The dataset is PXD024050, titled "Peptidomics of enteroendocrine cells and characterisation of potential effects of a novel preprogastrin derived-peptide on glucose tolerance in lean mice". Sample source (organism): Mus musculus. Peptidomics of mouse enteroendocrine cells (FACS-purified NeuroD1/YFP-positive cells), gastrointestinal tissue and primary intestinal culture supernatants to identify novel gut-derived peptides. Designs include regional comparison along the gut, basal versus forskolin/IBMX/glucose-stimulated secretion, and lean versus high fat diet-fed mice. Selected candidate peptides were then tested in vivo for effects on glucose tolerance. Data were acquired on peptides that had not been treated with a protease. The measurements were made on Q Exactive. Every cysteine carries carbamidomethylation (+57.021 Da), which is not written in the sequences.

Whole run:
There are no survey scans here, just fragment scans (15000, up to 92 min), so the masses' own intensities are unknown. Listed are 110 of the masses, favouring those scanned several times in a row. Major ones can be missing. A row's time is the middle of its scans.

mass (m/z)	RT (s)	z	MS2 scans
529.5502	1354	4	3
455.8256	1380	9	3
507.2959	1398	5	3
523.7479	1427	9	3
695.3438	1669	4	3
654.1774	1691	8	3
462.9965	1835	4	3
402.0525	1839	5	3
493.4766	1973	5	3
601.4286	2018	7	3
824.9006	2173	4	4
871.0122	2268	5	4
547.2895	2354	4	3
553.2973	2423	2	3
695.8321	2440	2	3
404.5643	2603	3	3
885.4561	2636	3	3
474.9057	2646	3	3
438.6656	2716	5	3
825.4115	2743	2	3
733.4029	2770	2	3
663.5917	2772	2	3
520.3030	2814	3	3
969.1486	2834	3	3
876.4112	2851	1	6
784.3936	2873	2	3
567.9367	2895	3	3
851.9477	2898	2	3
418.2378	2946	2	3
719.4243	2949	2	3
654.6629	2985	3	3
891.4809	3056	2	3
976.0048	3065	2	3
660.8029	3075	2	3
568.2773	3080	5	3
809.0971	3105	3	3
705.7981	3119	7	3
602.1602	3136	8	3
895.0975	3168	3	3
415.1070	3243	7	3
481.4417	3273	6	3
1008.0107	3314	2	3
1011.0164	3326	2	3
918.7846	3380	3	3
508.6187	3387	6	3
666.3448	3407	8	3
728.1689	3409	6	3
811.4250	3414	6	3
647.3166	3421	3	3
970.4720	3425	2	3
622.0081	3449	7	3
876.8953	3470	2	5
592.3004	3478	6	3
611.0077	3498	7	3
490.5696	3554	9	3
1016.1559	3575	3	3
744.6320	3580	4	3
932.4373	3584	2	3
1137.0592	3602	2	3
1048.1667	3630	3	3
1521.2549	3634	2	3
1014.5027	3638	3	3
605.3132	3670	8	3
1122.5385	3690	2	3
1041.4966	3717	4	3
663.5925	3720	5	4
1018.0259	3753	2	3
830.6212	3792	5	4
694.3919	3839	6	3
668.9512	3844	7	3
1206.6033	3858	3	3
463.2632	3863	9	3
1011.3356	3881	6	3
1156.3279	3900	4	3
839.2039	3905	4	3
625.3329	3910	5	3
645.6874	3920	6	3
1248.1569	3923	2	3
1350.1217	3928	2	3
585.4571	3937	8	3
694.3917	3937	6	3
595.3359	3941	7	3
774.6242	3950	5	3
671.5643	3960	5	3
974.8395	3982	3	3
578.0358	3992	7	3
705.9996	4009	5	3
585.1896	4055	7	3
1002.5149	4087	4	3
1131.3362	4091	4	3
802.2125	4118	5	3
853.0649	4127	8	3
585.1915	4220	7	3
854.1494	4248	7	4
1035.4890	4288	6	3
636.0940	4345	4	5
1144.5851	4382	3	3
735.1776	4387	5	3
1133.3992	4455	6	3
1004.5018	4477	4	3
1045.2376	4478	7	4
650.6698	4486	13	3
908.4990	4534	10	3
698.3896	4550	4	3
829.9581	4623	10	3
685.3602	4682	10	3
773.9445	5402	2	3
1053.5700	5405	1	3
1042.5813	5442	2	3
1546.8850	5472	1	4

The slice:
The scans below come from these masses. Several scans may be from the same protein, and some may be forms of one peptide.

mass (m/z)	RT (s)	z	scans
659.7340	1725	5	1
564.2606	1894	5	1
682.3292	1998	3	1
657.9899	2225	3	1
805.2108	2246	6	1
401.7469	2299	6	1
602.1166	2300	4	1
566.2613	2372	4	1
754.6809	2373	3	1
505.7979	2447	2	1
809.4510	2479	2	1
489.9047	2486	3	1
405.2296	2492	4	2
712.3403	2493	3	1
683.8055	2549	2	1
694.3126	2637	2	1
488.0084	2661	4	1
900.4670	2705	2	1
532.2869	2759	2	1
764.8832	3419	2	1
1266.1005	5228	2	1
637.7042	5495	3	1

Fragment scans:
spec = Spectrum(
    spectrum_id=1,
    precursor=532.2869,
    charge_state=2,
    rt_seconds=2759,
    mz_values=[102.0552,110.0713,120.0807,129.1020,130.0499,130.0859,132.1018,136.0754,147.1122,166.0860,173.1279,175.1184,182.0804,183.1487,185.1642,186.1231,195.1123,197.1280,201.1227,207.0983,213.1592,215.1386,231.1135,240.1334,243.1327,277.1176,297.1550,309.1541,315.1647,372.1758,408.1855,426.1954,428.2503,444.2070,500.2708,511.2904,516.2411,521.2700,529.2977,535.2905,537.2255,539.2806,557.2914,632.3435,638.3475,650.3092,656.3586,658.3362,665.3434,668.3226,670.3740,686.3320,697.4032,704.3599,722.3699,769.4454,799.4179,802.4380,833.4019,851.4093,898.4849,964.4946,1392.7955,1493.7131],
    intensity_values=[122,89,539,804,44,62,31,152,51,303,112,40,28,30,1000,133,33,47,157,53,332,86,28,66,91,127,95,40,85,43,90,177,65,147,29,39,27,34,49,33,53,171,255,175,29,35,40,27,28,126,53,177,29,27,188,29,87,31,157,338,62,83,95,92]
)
Fragment assignments: 166.0860: y1, 665.3434: y5, 722.3699: y6, 851.4093: y7, 964.4946: y8, 213.1592: b2, 656.3586: b6, 769.4454: b7, 898.4849: b8, 277.1176: y2-H2O, 704.3599: y6-H2O, 833.4019: y7-H2O, 638.3475: b6-H2O, 185.1642: a2, 186.1231: internal GK, 215.1386: internal LE-CO, 243.1327: internal LE, 297.1550: internal EGK-H2O, 315.1647: internal EGK, 372.1758: internal ELE, 428.2503: internal LEGK, 444.2070: internal EGKE, 500.2708: internal KELE, 102.0552: immonium E, 120.0807: immonium F
Rank 1: VLEGKELEF - 99%
From: Small ribosomal subunit protein eS8 (Rps8, P62242)

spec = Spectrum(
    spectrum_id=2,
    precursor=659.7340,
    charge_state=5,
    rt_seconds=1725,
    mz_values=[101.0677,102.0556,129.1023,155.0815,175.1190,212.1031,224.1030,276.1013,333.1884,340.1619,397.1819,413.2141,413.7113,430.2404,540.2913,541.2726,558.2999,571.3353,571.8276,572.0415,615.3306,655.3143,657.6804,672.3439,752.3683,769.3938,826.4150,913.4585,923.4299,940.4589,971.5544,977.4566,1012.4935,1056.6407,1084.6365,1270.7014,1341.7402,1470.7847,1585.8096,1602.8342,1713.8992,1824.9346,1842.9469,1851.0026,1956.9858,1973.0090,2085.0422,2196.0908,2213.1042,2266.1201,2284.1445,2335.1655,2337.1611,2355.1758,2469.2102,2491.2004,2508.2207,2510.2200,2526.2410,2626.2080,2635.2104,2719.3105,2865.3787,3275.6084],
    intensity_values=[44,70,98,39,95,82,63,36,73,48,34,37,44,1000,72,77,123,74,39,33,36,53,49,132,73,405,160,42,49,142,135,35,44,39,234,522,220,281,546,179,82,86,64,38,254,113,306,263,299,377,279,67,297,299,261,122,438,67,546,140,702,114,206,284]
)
Fragment assignments: none
Rank 1: no peptide assigned

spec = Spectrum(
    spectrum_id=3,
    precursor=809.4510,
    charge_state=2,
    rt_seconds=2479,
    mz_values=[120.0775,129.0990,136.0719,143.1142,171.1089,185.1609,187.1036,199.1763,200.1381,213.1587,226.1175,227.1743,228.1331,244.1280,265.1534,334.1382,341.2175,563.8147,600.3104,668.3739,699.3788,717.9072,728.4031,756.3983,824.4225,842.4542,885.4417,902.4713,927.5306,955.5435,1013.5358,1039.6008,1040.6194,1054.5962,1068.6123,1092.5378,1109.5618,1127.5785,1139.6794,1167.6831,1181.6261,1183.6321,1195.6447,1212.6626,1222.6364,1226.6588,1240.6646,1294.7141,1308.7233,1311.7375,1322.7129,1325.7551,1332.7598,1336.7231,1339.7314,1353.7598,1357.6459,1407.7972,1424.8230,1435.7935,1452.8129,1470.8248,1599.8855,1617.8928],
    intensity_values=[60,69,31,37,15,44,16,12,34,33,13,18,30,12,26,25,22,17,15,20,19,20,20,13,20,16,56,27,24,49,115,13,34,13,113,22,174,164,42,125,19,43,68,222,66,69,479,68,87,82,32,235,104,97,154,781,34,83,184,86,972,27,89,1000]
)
Fragment assignments: 265.1534: y2, 1332.7598: y11, 699.3788: b6, 756.3983: b7, 885.4417: b8, 1013.5358: b9, 1127.5785: b10, 1240.6646: b11, 1452.8129: b13, 1109.5618: b10-H2O, 1336.7231: b12-NH3, 668.3739: b12-H2O^2, 1435.7935: b13-NH3, 717.9072: b13-H2O^2, 728.4031: a7, 1212.6626: a11, 1424.8230: a13, 1617.8928: parent, 200.1381: internal NI-CO, 213.1587: internal LV, 227.1743: internal IL, 228.1331: internal NI, 244.1280: internal DK, 341.2175: internal NIL
Rank 1: GLDKREGEKNILVF - 99%
From: Endoplasmic reticulum chaperone BiP (Hspa5, P20029)

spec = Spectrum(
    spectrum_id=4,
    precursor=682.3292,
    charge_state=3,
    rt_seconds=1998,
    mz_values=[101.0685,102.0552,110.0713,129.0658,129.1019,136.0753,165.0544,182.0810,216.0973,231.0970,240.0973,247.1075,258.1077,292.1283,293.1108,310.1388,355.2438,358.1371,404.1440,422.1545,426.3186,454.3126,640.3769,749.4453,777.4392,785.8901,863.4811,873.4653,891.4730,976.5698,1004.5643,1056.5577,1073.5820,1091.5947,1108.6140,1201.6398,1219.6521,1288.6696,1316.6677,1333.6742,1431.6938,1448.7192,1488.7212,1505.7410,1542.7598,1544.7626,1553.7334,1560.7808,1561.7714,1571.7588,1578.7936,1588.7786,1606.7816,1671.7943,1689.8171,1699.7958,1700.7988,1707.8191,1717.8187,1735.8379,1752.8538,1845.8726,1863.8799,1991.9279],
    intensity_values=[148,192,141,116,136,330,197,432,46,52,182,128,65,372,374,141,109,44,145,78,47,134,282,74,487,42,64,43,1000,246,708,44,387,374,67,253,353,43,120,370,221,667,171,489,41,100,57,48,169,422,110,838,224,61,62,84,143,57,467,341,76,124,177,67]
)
Fragment assignments: 182.0810: y1, 310.1388: y2, 355.2438: b3, 454.3126: b4, 640.3769: b6, 777.4392: b7, 891.4730: b8, 1004.5643: b9, 1091.5947: b10, 1219.6521: b11, 1448.7192: b13, 1505.7410: b14, 1606.7816: b15, 1735.8379: b16, 1863.8799: b17, 292.1283: y2-H2O, 293.1108: y2-NH3, 422.1545: y3-NH3, 873.4653: b8-H2O, 1073.5820: b10-H2O, 1201.6398: b11-H2O, 1316.6677: b12-NH3, 1431.6938: b13-NH3, 1488.7212: b14-NH3, 1588.7786: b15-H2O, 1717.8187: b16-H2O, 1845.8726: b17-H2O, 426.3186: a4, 863.4811: a8, 976.5698: a9, 1578.7936: a15, 216.0973: internal SQ, 231.0970: internal TE, 240.0973: internal EQ-H2O, 258.1077: internal EQ, 358.1371: internal QND, 102.0552: immonium E, 110.0713: immonium H, 136.0753: immonium Y
Rank 1: RVVVGEHNLSQNDGTEQY - 99%
From: Chymotrypsin-like elastase family member 1 (Cela1, Q91X79)

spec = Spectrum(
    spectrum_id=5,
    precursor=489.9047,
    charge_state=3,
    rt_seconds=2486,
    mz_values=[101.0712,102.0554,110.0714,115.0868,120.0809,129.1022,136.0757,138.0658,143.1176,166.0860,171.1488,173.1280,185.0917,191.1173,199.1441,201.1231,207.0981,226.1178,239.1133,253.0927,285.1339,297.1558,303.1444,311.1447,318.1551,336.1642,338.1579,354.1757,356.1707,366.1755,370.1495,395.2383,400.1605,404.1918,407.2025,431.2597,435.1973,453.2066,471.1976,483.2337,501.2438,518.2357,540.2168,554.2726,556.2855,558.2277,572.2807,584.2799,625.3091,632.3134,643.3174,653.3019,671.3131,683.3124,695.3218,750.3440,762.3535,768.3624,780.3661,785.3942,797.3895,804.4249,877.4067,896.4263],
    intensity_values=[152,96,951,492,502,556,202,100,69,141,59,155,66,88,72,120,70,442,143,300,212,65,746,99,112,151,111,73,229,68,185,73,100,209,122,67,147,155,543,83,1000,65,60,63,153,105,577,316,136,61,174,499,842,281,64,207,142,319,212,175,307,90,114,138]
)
Fragment assignments: 166.0860: y1, 303.1444: y2, 404.1918: y3, 501.2438: y4, 572.2807: y5, 797.3895: y7, 356.1707: b3, 471.1976: b4, 584.2799: b5, 671.3131: b6, 336.1642: b6^2, 768.3624: b7, 896.4263: b8, 285.1339: y2-H2O, 483.2337: y4-H2O, 554.2726: y5-H2O, 683.3124: y6-NH3, 780.3661: y7-NH3, 338.1579: b3-H2O, 653.3019: b6-H2O, 191.1173: a2, 556.2855: a5, 643.3174: a6, 173.1280: internal IS-CO, 185.0917: internal SP, 201.1231: internal IS, 226.1178: internal PQ, 239.1133: internal TH, 253.0927: internal HD, 297.1558: internal PQA, 366.1755: internal HDI, 400.1605: internal FHD, 407.2025: internal APTH, 453.2066: internal HDIS, 632.3134: internal PQAPTH, 101.0712: immonium Q, 110.0714: immonium H, 120.0809: immonium F
Rank 1: AFHDISPQAPTHF - 99%
From: Adenosine 5'-monophosphoramidase HINT1 (Hint1, P70349)

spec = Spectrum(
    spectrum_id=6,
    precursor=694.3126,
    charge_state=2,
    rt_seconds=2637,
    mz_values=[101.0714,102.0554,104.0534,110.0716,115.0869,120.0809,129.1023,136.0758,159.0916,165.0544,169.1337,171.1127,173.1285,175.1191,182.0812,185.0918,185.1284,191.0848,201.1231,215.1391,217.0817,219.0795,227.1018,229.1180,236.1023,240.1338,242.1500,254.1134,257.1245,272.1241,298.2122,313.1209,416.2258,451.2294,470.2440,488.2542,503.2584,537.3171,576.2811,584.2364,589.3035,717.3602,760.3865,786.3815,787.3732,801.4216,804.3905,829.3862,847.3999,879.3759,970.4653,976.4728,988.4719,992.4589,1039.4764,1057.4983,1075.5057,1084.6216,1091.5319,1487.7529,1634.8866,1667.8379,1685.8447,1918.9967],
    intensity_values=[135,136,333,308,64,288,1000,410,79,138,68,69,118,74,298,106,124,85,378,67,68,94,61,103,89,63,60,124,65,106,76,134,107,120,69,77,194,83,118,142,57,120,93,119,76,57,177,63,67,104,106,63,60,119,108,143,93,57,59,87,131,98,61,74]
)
Fragment assignments: 182.0812: y1, 313.1209: y2, 584.2364: y5, 229.1180: b2, 488.2542: b4, 589.3035: b5, 717.3602: b6, 804.3905: b7, 451.2294: b8^2, 988.4719: b9, 1075.5057: b10, 470.2440: b4-H2O, 786.3815: b7-H2O, 787.3732: b7-NH3, 970.4653: b9-H2O, 1057.4983: b10-H2O, 201.1231: a2, 254.1134: internal SPS-H2O, 272.1241: internal SPS, 101.0714: immonium Q, 104.0534: immonium M, 136.0758: immonium Y
Rank 1: DIKMTQSPSSMY - 99%
From: Anti-colorectal carcinoma light chain (Q7TS98)

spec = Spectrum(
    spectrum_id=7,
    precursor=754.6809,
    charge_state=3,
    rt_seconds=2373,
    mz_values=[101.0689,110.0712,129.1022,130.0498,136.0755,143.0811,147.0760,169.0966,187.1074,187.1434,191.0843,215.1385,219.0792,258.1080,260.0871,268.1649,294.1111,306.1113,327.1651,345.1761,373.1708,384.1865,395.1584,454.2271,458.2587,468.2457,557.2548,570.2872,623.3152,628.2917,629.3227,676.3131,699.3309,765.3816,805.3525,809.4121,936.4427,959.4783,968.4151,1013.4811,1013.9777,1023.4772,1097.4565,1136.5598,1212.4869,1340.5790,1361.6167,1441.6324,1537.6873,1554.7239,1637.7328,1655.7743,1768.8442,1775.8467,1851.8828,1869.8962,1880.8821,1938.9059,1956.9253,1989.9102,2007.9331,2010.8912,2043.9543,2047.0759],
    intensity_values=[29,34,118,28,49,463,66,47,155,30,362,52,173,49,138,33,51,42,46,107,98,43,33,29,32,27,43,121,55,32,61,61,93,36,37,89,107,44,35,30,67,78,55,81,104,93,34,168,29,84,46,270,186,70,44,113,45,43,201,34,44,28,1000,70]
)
Fragment assignments: 676.3131: y5, 805.3525: y6, 968.4151: y7, 1097.4565: y8, 1212.4869: y9, 1340.5790: y10, 1441.6324: y11, 1554.7239: y12, 1655.7743: y13, 1768.8442: y14, 1869.8962: y15, 1956.9253: y16, 2043.9543: y17, 219.0792: b2, 306.1113: b3, 1537.6873: y12-NH3, 1637.7328: y13-H2O, 1851.8828: y15-H2O, 1938.9059: y16-H2O, 1013.4811: y17-H2O^2, 1013.9777: y17-NH3^2, 191.0843: a2, 187.1434: internal TL-CO, 215.1385: internal TL, 327.1651: internal TKD-H2O, 345.1761: internal TKD, 458.2587: internal LTKD, 110.0712: immonium H, 136.0755: immonium Y
Rank 1: SMSSTLTLTKDEYERHNSY - 99%
From: Anti-colorectal carcinoma light chain (Q7TS98)
Likely also present: SDGLLSGNEKITM[Oxidation]Q (2+), giving 147.0760: y1, 260.0871: b3, 294.1111: y2, 373.1708: b4, 395.1584: y3, 765.3816: y6, 936.4427: y8, 1023.4772: y9, 1136.5598: y10

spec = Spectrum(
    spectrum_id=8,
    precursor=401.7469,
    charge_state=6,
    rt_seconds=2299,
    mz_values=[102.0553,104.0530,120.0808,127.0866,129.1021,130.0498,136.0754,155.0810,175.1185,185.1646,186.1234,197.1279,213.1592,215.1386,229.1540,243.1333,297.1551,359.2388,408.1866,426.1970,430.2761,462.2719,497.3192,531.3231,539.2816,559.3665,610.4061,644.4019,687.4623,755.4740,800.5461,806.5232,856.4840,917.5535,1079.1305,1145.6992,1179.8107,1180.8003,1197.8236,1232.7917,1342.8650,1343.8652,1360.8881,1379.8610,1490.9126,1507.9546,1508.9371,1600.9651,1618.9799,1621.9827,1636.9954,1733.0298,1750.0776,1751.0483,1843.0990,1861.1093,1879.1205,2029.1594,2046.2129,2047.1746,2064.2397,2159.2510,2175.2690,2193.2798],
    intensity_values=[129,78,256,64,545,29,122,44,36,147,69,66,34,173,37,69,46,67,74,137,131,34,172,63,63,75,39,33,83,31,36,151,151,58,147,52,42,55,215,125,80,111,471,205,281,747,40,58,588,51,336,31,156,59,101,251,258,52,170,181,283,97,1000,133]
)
Relative to scan 1, the neutral mass is about 1341.88 Da heavier. Recurring here: that scan's b2. Shifted by that mass: that scan's y1 to 1507.9546 (y12 here), y6 to 2064.2397 (y17 here), y7 to 2193.2798 (y18 here).
Fragment assignments: 559.3665: y5, 687.4623: y6, 800.5461: y7, 1197.8236: y10, 1360.8881: y11, 1507.9546: y12, 1636.9954: y13, 1750.0776: y14, 1879.1205: y15, 2064.2397: y17, 2193.2798: y18, 213.1592: b2, 129.1021: y1-H2O, 186.1234: y2-H2O, 1180.8003: y10-NH3, 1343.8652: y11-NH3, 1618.9799: y13-H2O, 1861.1093: y15-H2O, 2046.2129: y17-H2O, 2175.2690: y18-H2O, 185.1646: a2, 215.1386: internal LE-CO, 243.1333: internal LE, 102.0553: immonium E, 120.0808: immonium F, 136.0754: immonium Y
Rank 1: VLEGKELEFYLRKIKARKGK - 99%
From: Small ribosomal subunit protein eS8 (Rps8, P62242)

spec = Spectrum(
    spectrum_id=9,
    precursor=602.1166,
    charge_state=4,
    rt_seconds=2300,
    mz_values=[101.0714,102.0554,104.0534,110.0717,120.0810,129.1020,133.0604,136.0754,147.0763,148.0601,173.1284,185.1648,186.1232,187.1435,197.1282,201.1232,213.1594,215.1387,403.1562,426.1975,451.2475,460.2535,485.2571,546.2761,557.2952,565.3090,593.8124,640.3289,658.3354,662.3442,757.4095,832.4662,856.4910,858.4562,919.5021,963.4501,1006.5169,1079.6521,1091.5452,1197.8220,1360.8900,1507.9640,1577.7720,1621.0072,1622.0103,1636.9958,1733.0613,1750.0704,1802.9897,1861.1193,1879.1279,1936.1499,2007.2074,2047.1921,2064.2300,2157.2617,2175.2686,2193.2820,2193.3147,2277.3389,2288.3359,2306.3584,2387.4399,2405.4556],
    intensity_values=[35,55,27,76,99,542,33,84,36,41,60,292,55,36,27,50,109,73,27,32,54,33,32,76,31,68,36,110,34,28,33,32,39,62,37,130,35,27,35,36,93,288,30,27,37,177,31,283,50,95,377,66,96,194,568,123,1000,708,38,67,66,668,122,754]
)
Same neutral mass as scan 8, in a different charge state and at about the same time. Shared peaks include that scan's y10, y11, y12, y13, y14, y15, y17 and y18.
Fragment assignments: 1197.8220: y10, 1360.8900: y11, 1507.9640: y12, 1636.9958: y13, 1750.0704: y14, 1879.1279: y15, 2007.2074: y16, 2064.2300: y17, 2193.2820: y18, 2306.3584: y19, 213.1594: b2, 129.1020: y1-H2O, 186.1232: y2-H2O, 1733.0613: y14-NH3, 1861.1193: y15-H2O, 2047.1921: y17-NH3, 2175.2686: y18-H2O, 2288.3359: y19-H2O, 185.1648: a2, 102.0554: immonium E, 120.0810: immonium F, 136.0754: immonium Y
Rank 1: VLEGKELEFYLRKIKARKGK - 99%
From: Small ribosomal subunit protein eS8 (Rps8, P62242)

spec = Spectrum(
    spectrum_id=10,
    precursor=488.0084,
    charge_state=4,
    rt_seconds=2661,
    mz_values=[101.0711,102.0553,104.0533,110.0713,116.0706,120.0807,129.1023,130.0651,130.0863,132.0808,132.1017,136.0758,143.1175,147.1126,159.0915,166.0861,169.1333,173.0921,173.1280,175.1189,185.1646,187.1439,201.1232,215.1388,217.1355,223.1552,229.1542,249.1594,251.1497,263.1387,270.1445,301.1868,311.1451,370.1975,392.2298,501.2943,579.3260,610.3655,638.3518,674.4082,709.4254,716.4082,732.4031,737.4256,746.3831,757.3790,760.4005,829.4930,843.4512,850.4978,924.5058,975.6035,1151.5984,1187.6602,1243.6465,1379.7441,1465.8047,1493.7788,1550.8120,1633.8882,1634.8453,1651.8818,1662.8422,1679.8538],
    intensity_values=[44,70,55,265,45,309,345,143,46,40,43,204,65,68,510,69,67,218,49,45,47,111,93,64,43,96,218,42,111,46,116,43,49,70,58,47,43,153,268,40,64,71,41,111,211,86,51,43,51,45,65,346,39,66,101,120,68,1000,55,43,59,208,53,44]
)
Fragment assignments: 173.0921: y2, 270.1445: y3, 251.1497: b2, 501.2943: b4, 638.3518: b5, 737.4256: b6, 850.4978: b7, 1379.7441: b12, 1493.7788: b13, 1679.8538: b14, 370.1975: b3-H2O, 1662.8422: b14-NH3, 223.1552: a2, 709.4254: a6, 1651.8818: a14, 101.0711: immonium Q, 104.0533: immonium M, 110.0713: immonium H, 159.0915: immonium W
Rank 1: HIHLHVLGGRQMNWPPG - 99%
From: Adenosine 5'-monophosphoramidase HINT1 (Hint1, P70349)

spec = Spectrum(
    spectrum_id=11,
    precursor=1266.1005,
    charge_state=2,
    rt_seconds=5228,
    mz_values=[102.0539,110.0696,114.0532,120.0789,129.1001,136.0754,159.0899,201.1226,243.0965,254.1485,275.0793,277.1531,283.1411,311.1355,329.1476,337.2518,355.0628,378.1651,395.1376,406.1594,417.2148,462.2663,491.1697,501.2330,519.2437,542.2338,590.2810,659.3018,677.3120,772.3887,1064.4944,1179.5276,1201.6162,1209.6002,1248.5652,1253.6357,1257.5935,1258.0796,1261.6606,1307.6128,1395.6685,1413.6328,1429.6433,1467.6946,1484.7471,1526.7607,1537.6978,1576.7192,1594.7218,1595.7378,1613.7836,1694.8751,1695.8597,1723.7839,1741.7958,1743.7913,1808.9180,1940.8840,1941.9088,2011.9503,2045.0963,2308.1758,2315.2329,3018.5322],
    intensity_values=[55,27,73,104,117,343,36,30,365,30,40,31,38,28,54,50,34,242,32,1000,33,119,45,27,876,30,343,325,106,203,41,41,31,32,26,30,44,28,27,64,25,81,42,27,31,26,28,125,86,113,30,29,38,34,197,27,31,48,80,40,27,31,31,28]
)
Fragment assignments: 329.1476: y2, 1064.4944: y8, 1179.5276: y9, 1307.6128: y10, 1537.6978: y12, 1594.7218: y13, 1741.7958: y14, 1941.9088: y16, 114.0532: b1, 243.0965: b2, 406.1594: b3, 519.2437: b4, 590.2810: b5, 677.3120: b6, 1467.6946: b13, 1694.8751: b15, 1808.9180: b16, 1576.7192: y13-H2O, 1723.7839: y14-H2O, 501.2330: b4-H2O, 659.3018: b6-H2O, 772.3887: b7-H2O, 378.1651: a3, 1257.5935: parent-NH3^2, 201.1226: internal SI, 275.0793: internal NC, 277.1531: internal YL, 395.1376: internal CSF, 102.0539: immonium E, 120.0789: immonium F, 136.0754: immonium Y, 1595.7378: y13 M+1
Rank 1: [Acetyl]-AEYLASIFGTEKDKVNCSFYF - 99%
From: Splicing factor U2AF 35 kDa subunit (U2af1, Q9D883) (or a close relative)

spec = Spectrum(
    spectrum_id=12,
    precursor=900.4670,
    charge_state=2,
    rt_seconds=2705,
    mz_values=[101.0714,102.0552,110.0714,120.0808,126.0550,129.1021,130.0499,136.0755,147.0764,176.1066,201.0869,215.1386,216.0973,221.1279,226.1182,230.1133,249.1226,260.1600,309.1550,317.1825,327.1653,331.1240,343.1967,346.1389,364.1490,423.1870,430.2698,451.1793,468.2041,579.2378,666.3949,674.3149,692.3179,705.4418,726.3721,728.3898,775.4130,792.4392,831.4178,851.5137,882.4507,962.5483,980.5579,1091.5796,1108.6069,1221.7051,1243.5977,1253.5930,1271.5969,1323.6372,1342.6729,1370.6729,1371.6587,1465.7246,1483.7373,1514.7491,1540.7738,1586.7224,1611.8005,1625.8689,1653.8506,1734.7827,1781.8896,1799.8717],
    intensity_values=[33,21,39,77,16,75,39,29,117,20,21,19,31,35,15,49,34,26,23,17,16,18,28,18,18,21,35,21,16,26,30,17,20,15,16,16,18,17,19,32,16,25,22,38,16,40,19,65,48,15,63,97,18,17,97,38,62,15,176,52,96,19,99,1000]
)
Fragment assignments: 147.0764: y1, 260.1600: y2, 317.1825: y3, 430.2698: y4, 666.3949: y6, 851.5137: y8, 980.5579: y9, 1108.6069: y10, 1221.7051: y11, 249.1226: b2, 364.1490: b3, 451.1793: b4, 579.2378: b5, 692.3179: b6, 1271.5969: b11, 1370.6729: b12, 1483.7373: b13, 1540.7738: b14, 1653.8506: b15, 130.0499: y1-NH3, 962.5483: y9-H2O, 1091.5796: y10-NH3, 346.1389: b3-H2O, 674.3149: b6-H2O, 1253.5930: b11-H2O, 1465.7246: b13-H2O, 221.1279: a2, 423.1870: a4, 1243.5977: a11, 1342.6729: a12, 1625.8689: a15, 331.1240: internal DSQ, 101.0714: immonium Q, 102.0552: immonium E, 110.0714: immonium H, 120.0808: immonium F
Rank 1: FTDSQLQEGKHVIGLQ - 99%
From: Transgelin (Tagln, P37804)

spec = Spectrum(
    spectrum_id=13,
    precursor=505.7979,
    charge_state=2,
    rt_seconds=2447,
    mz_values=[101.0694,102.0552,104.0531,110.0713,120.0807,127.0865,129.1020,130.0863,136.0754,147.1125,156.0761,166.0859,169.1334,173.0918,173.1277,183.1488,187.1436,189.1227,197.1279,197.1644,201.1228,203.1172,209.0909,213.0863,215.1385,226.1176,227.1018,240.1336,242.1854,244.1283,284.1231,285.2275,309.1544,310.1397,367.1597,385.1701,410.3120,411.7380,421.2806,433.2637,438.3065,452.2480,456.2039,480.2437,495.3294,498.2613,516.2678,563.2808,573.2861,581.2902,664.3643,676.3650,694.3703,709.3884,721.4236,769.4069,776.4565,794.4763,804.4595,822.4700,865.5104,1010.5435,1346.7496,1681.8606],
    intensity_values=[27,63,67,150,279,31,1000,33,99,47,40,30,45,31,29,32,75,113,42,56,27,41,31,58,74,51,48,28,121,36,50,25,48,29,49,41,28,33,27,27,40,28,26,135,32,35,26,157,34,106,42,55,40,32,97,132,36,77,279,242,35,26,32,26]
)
Fragment assignments: 189.1227: y2, 516.2678: y5, 573.2861: y6, 769.4069: y8, 242.1854: b2, 438.3065: b4, 495.3294: b5, 721.4236: b7, 822.4700: b8, 411.7380: b8^2, 421.2806: b4-NH3, 804.4595: b8-H2O, 410.3120: a4, 794.4763: a8, 284.1231: internal GPE, 385.1701: internal GPET, 480.2437: internal PVGPE, 581.2902: internal PVGPET, 102.0552: immonium E
Rank 1: KIPVGPETLG - 95%
From: ATP synthase F(1) complex catalytic subunit beta, mitochondrial (Atp5f1b, P56480)

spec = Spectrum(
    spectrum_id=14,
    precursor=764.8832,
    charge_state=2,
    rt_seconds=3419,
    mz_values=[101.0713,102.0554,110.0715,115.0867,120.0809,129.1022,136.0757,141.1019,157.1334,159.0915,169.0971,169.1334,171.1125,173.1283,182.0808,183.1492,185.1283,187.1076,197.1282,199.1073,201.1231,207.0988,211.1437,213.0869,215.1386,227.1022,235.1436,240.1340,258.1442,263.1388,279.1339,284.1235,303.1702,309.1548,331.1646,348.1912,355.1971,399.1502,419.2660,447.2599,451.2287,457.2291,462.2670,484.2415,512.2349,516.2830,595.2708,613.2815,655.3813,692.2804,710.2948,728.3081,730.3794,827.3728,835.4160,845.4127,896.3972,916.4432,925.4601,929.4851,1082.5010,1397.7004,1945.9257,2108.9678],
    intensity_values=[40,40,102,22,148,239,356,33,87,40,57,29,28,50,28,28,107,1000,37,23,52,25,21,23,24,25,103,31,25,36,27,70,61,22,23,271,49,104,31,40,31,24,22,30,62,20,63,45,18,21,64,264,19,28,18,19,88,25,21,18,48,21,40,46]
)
Fragment assignments: 187.1076: y2, 258.1442: y3, 355.1971: y4, 1082.5010: y11, 185.1283: b2, 348.1912: b3, 447.2599: b4, 730.3794: b7, 169.0971: y2-H2O, 240.1340: y3-H2O, 896.3972: y9-H2O, 157.1334: a2, 419.2660: a4, 169.1334: internal VP-CO, 197.1282: internal VP, 213.0869: internal DP, 215.1386: internal LT, 235.1436: internal YV-CO, 263.1388: internal YV, 284.1235: internal PAD, 399.1502: internal PADD, 512.2349: internal PADDL, 613.2815: internal PADDLT, 136.0757: immonium Y
Rank 1: AIYVPADDLTDPAPA - 99%
From: ATP synthase F(1) complex catalytic subunit beta, mitochondrial (Atp5f1b, P56480)

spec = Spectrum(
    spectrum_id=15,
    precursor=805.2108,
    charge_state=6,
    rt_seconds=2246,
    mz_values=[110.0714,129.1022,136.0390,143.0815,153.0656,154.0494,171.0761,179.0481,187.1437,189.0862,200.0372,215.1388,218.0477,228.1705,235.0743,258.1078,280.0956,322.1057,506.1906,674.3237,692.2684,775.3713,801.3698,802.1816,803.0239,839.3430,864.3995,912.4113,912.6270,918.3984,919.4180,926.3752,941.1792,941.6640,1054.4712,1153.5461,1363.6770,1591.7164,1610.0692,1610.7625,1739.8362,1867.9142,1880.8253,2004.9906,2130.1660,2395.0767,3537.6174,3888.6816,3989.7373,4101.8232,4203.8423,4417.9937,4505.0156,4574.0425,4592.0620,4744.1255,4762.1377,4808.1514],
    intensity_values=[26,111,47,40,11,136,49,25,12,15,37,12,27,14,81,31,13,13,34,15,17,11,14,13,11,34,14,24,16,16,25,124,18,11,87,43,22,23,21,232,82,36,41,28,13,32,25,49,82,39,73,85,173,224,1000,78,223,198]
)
Fragment assignments: none
Rank 1: not identified

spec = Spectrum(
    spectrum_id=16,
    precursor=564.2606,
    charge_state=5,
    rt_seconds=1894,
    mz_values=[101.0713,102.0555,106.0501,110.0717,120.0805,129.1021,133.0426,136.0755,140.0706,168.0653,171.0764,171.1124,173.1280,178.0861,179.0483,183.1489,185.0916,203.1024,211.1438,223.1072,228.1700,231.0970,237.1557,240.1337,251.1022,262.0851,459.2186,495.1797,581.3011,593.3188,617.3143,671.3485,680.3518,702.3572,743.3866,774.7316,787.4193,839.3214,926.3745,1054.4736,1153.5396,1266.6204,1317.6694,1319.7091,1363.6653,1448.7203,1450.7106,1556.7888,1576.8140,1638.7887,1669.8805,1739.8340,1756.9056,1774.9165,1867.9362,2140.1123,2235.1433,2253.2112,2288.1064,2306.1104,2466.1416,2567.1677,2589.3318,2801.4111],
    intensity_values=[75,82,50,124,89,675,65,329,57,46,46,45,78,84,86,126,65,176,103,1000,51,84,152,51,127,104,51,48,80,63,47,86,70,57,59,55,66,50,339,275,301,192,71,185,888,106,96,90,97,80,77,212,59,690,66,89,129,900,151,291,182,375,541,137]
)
Fragment assignments: 179.0483: y1, 926.3745: y7, 1054.4736: y8, 1153.5396: y9, 1266.6204: y10, 1363.6653: y11, 1450.7106: y12, 1638.7887: y14, 1739.8340: y15, 1867.9362: y16, 2306.1104: y20, 2466.1416: y21, 2567.1677: y22, 251.1022: b2, 2288.1064: y20-H2O, 223.1072: a2, 183.1489: internal PI-CO, 185.0916: internal SP, 211.1438: internal PI, 228.1700: internal VK, 262.0851: internal TC, 102.0555: immonium E, 110.0717: immonium H, 120.0805: immonium F, 133.0426: immonium C(cam), 136.0755: immonium Y
Rank 1: SYTCEATHKTSTSPIVKSFNRNEC - 90%
From: Anti-colorectal carcinoma light chain (Q7TS98)
Likely also present: TETQEKNTLPTKETIEQEKRSEIS (5+), giving 106.0501: y1, 231.0970: b2, 1448.7203: y12, 1576.8140: y13, 1774.9165: y15, 2589.3318: y22

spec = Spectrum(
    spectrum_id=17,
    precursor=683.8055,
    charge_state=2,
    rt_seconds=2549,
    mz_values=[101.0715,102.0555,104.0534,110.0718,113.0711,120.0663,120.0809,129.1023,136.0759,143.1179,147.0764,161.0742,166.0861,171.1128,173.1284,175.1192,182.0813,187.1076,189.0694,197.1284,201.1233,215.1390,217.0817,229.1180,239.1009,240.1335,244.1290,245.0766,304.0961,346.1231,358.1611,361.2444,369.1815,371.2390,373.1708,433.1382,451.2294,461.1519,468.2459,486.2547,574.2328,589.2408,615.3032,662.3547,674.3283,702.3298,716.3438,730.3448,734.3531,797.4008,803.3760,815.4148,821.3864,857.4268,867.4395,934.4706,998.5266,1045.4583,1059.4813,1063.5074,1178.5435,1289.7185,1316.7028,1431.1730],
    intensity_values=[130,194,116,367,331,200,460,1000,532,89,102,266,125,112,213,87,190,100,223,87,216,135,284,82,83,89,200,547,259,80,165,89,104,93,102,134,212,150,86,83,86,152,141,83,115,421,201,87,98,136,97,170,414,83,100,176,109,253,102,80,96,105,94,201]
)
Fragment assignments: 120.0663: y1, 361.2444: y3, 734.3531: y6, 821.3864: y7, 934.4706: y8, 1063.5074: y9, 1178.5435: y10, 189.0694: b2, 304.0961: b3, 433.1382: b4, 102.0555: y1-H2O, 215.1390: y2-H2O, 716.3438: y6-H2O, 803.3760: y7-H2O, 161.0742: a2, 346.1231: internal SEE, 358.1611: internal DEL, 373.1708: internal EDK, 461.1519: internal SEED, 486.2547: internal EDKL, 104.0534: immonium M
Rank 1: GMDELSEEDKLT - 99%
From: ATP synthase F(1) complex catalytic subunit beta, mitochondrial (Atp5f1b, P56480)

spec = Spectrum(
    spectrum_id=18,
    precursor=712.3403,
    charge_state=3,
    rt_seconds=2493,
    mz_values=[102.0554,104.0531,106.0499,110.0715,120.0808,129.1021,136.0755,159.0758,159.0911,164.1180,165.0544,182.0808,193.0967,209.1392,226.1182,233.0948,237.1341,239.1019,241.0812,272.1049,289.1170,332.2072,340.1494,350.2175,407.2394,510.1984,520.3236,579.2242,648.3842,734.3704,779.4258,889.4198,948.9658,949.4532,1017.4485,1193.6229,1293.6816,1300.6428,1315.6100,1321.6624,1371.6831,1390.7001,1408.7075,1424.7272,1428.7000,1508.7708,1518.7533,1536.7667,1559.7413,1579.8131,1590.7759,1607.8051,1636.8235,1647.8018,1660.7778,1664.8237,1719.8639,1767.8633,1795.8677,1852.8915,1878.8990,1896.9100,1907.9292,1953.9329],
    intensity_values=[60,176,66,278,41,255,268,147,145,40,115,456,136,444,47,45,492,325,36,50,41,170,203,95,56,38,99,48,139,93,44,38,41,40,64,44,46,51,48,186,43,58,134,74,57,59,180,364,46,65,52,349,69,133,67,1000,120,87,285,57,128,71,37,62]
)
Fragment assignments: 182.0808: y1, 239.1019: y2, 340.1494: y3, 237.1341: b2, 350.2175: b3, 407.2394: b4, 520.3236: b5, 648.3842: b6, 779.4258: b7, 1193.6229: b11, 1408.7075: b14, 1536.7667: b15, 1607.8051: b16, 1664.8237: b17, 1795.8677: b18, 1896.9100: b19, 948.9658: b19^2, 1953.9329: b20, 510.1984: y5-H2O, 332.2072: b3-H2O, 1390.7001: b14-H2O, 1518.7533: b15-H2O, 1590.7759: b16-NH3, 1647.8018: b17-NH3, 1878.8990: b19-H2O, 209.1392: a2, 1508.7708: a15, 1579.8131: a16, 1636.8235: a17, 1767.8633: a18, 159.0758: internal AS, 233.0948: internal MT, 104.0531: immonium M, 110.0715: immonium H, 136.0755: immonium Y
Rank 1: HVIGLQMGSNRGASQAGMTGY - 99%
From: Transgelin (Tagln, P37804)

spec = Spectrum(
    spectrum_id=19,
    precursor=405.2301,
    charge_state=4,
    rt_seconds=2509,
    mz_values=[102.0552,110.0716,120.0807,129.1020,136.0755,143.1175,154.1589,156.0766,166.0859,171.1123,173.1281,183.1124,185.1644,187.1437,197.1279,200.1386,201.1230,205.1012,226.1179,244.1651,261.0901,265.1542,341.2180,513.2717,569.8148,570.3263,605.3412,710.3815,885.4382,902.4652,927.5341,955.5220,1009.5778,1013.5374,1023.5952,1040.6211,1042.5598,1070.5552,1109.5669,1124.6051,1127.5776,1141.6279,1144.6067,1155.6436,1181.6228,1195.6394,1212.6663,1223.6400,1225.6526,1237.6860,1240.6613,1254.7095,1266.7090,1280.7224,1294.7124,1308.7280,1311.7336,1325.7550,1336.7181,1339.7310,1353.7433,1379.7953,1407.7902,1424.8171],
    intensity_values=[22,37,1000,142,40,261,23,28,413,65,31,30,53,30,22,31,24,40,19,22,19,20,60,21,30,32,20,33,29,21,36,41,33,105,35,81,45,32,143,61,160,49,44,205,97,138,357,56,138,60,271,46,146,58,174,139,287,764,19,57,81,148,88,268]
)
The same neutral mass as scan 3, in a different charge state. Recurring here: scan 3's b8, b9, b10, b11 and y2.
Fragment assignments: 166.0859: y1, 265.1542: y2, 171.1123: b2, 885.4382: b8, 1013.5374: b9, 1127.5776: b10, 1240.6613: b11, 1353.7433: b12, 1109.5669: b10-H2O, 1223.6400: b11-NH3, 1336.7181: b12-NH3, 143.1175: a2, 1212.6663: a11, 1325.7550: a12, 341.2180: internal NIL, 102.0552: immonium E, 120.0807: immonium F
Rank 1: GLDKREGEKNILVF - 99%
From: Endoplasmic reticulum chaperone BiP (Hspa5, P20029)

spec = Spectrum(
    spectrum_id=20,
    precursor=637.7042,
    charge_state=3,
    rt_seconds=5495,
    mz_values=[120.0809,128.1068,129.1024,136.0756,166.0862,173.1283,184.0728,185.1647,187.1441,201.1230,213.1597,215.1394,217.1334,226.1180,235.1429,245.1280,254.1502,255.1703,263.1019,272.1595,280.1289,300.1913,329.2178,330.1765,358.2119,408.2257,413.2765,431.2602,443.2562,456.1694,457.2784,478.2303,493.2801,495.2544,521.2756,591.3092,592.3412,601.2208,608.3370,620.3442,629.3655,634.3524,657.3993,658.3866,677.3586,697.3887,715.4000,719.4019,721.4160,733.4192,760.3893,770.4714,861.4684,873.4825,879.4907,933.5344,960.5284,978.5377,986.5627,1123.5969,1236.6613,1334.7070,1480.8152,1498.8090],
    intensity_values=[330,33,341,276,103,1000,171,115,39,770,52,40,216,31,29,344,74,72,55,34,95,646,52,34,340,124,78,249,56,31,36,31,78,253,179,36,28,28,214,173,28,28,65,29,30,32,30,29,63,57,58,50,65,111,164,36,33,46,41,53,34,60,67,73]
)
Fragment assignments: 166.0862: y1, 280.1289: y2, 408.2257: y3, 495.2544: y4, 608.3370: y5, 721.4160: y6, 879.4907: y8, 1498.8090: y13, 201.1230: b2, 300.1913: b3, 413.2765: b4, 657.3993: b6, 770.4714: b7, 933.5344: b8, 263.1019: y2-NH3, 478.2303: y4-NH3, 591.3092: y5-NH3, 861.4684: y8-H2O, 1123.5969: y10-H2O, 1480.8152: y13-H2O, 173.1283: a2, 185.1647: internal IV-CO, 187.1441: internal TL-CO, 213.1597: internal IV, 215.1394: internal TL, 217.1334: internal PF-CO, 245.1280: internal PF, 254.1502: internal GTL-H2O, 272.1595: internal GTL, 329.2178: internal ISK, 330.1765: internal SKN, 358.2119: internal IPF, 457.2784: internal VIPF, 521.2756: internal PFLY, 620.3442: internal PFLYV, 120.0809: immonium F, 136.0756: immonium Y
Rank 1: SIVIPFLYVGTLISKNF - 99%
From: Essential MCU regulator, mitochondrial (Smdt1, Q9DB10)

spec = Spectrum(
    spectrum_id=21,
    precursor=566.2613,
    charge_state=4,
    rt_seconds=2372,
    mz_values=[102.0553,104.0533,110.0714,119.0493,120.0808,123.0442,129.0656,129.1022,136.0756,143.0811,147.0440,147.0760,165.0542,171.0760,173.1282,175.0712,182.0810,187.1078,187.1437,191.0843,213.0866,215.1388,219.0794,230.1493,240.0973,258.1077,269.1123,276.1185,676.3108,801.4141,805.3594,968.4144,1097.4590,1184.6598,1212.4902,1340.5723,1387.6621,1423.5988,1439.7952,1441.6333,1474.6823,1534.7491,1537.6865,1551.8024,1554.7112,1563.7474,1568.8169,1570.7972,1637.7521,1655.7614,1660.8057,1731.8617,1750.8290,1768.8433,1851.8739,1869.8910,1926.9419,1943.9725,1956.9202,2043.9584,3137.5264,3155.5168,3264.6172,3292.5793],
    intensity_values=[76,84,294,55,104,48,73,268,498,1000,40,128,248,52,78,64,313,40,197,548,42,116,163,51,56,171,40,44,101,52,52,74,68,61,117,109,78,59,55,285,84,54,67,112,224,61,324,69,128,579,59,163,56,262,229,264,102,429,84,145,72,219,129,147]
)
The same neutral mass as scan 7, at another charge and at about the same time. The peaks in common include scan 7's y10, y11, y12, y13, y14, y15, y16 and y17.
Fragment assignments: 182.0810: y1, 269.1123: y2, 676.3108: y5, 805.3594: y6, 968.4144: y7, 1097.4590: y8, 1212.4902: y9, 1340.5723: y10, 1441.6333: y11, 1554.7112: y12, 1655.7614: y13, 1768.8433: y14, 1869.8910: y15, 1956.9202: y16, 2043.9584: y17, 219.0794: b2, 1537.6865: y12-NH3, 1637.7521: y13-H2O, 1750.8290: y14-H2O, 1851.8739: y15-H2O, 191.0843: a2, 147.0760: internal SS-CO, 175.0712: internal SS, 187.1437: internal TL-CO, 215.1388: internal TL, 230.1493: internal TK, 258.1077: internal SST-H2O, 276.1185: internal SST, 102.0553: immonium E, 104.0533: immonium M, 110.0714: immonium H, 136.0756: immonium Y
Rank 1: SMSSTLTLTKDEYERHNSY - 99%
From: Anti-colorectal carcinoma light chain (Q7TS98)

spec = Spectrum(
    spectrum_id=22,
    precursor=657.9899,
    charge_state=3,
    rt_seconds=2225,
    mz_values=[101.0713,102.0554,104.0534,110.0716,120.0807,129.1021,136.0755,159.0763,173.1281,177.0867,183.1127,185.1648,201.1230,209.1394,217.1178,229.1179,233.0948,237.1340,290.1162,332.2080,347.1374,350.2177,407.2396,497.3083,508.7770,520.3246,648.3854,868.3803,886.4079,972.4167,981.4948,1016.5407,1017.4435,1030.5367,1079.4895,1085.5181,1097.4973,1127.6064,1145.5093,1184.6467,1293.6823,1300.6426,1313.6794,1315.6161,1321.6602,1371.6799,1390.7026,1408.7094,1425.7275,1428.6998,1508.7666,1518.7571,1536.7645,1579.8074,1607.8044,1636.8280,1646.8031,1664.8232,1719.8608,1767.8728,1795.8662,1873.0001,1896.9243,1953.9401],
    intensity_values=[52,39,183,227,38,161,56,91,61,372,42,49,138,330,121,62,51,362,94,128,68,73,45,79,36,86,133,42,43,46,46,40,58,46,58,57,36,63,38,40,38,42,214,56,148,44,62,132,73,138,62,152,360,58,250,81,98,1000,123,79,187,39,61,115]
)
Compared with scan 18, this peptide measures about 163.05 Da lighter. Shared peaks include scan 18's b5, b6, b14, b15, b16, b17, b18 and b19.
Fragment assignments: 177.0867: y2, 237.1340: b2, 350.2177: b3, 407.2396: b4, 520.3246: b5, 648.3854: b6, 1408.7094: b14, 1536.7645: b15, 1607.8044: b16, 1664.8232: b17, 1795.8662: b18, 1896.9243: b19, 159.0763: y2-H2O, 290.1162: y3-H2O, 347.1374: y4-H2O, 332.2080: b3-H2O, 1390.7026: b14-H2O, 1518.7571: b15-H2O, 1646.8031: b17-H2O, 209.1394: a2, 1508.7666: a15, 1579.8074: a16, 1636.8280: a17, 1767.8728: a18, 233.0948: internal MT, 101.0713: immonium Q, 104.0534: immonium M, 110.0716: immonium H
Rank 1: HVIGLQMGSNRGASQAGMTG - 99%
From: Transgelin (Tagln, P37804)

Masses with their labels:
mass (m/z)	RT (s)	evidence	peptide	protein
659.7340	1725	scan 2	unknown	-
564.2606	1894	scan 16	SYTCEATHKTSTSPIVKSFNRNEC	Anti-colorectal carcinoma light chain (Q7TS98)
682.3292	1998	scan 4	RVVVGEHNLSQNDGTEQY	Cela1
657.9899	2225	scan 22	HVIGLQMGSNRGASQAGMTG	Tagln
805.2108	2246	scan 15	unknown	-
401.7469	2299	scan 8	VLEGKELEFYLRKIKARKGK	Rps8
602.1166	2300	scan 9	VLEGKELEFYLRKIKARKGK	Rps8
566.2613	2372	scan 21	SMSSTLTLTKDEYERHNSY	Anti-colorectal carcinoma light chain (Q7TS98)
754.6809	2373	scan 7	SMSSTLTLTKDEYERHNSY	Anti-colorectal carcinoma light chain (Q7TS98)
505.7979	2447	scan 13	KIPVGPETLG	Atp5f1b
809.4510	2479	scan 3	GLDKREGEKNILVF	Hspa5
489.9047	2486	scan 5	AFHDISPQAPTHF	Hint1
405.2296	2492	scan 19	GLDKREGEKNILVF	Hspa5
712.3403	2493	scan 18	HVIGLQMGSNRGASQAGMTGY	Tagln
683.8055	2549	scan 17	GMDELSEEDKLT	Atp5f1b
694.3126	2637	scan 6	DIKMTQSPSSMY	Anti-colorectal carcinoma light chain (Q7TS98)
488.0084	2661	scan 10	HIHLHVLGGRQMNWPPG	Hint1
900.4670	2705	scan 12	FTDSQLQEGKHVIGLQ	Tagln
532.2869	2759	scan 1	VLEGKELEF	Rps8
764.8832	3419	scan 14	AIYVPADDLTDPAPA	Atp5f1b
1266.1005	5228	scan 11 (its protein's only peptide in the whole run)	[Acetyl]-AEYLASIFGTEKDKVNCSFYF	U2af1 (or a close relative) (rests on one peptide)
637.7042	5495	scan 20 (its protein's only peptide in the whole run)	SIVIPFLYVGTLISKNF	Smdt1 (rests on one peptide)

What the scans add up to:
- Scans 1, 8 and 9: 2 peptides of Small ribosomal subunit protein eS8 (Rps8, P62242). These scans cover residues 189-208 of its 208 residues.
- Scans 5 and 10: 2 peptides of Adenosine 5'-monophosphoramidase HINT1 (Hint1, P70349). These scans cover residues 40-52 and 110-126 of its 126 residues.
- Scans 6, 7, 16 and 21: 3 peptides of Anti-colorectal carcinoma light chain (Q7TS98). These scans cover residues 23-34 and 196-236 of its 236 residues.
- Scans 12, 18 and 22: 3 peptides of Transgelin (Tagln, P37804). These scans cover residues 163-193 of its 201 residues.
- Scans 13, 14 and 17: 3 peptides of ATP synthase F(1) complex catalytic subunit beta, mitochondrial (Atp5f1b, P56480). These scans cover residues 133-142, 359-373 and 442-453 of its 529 residues.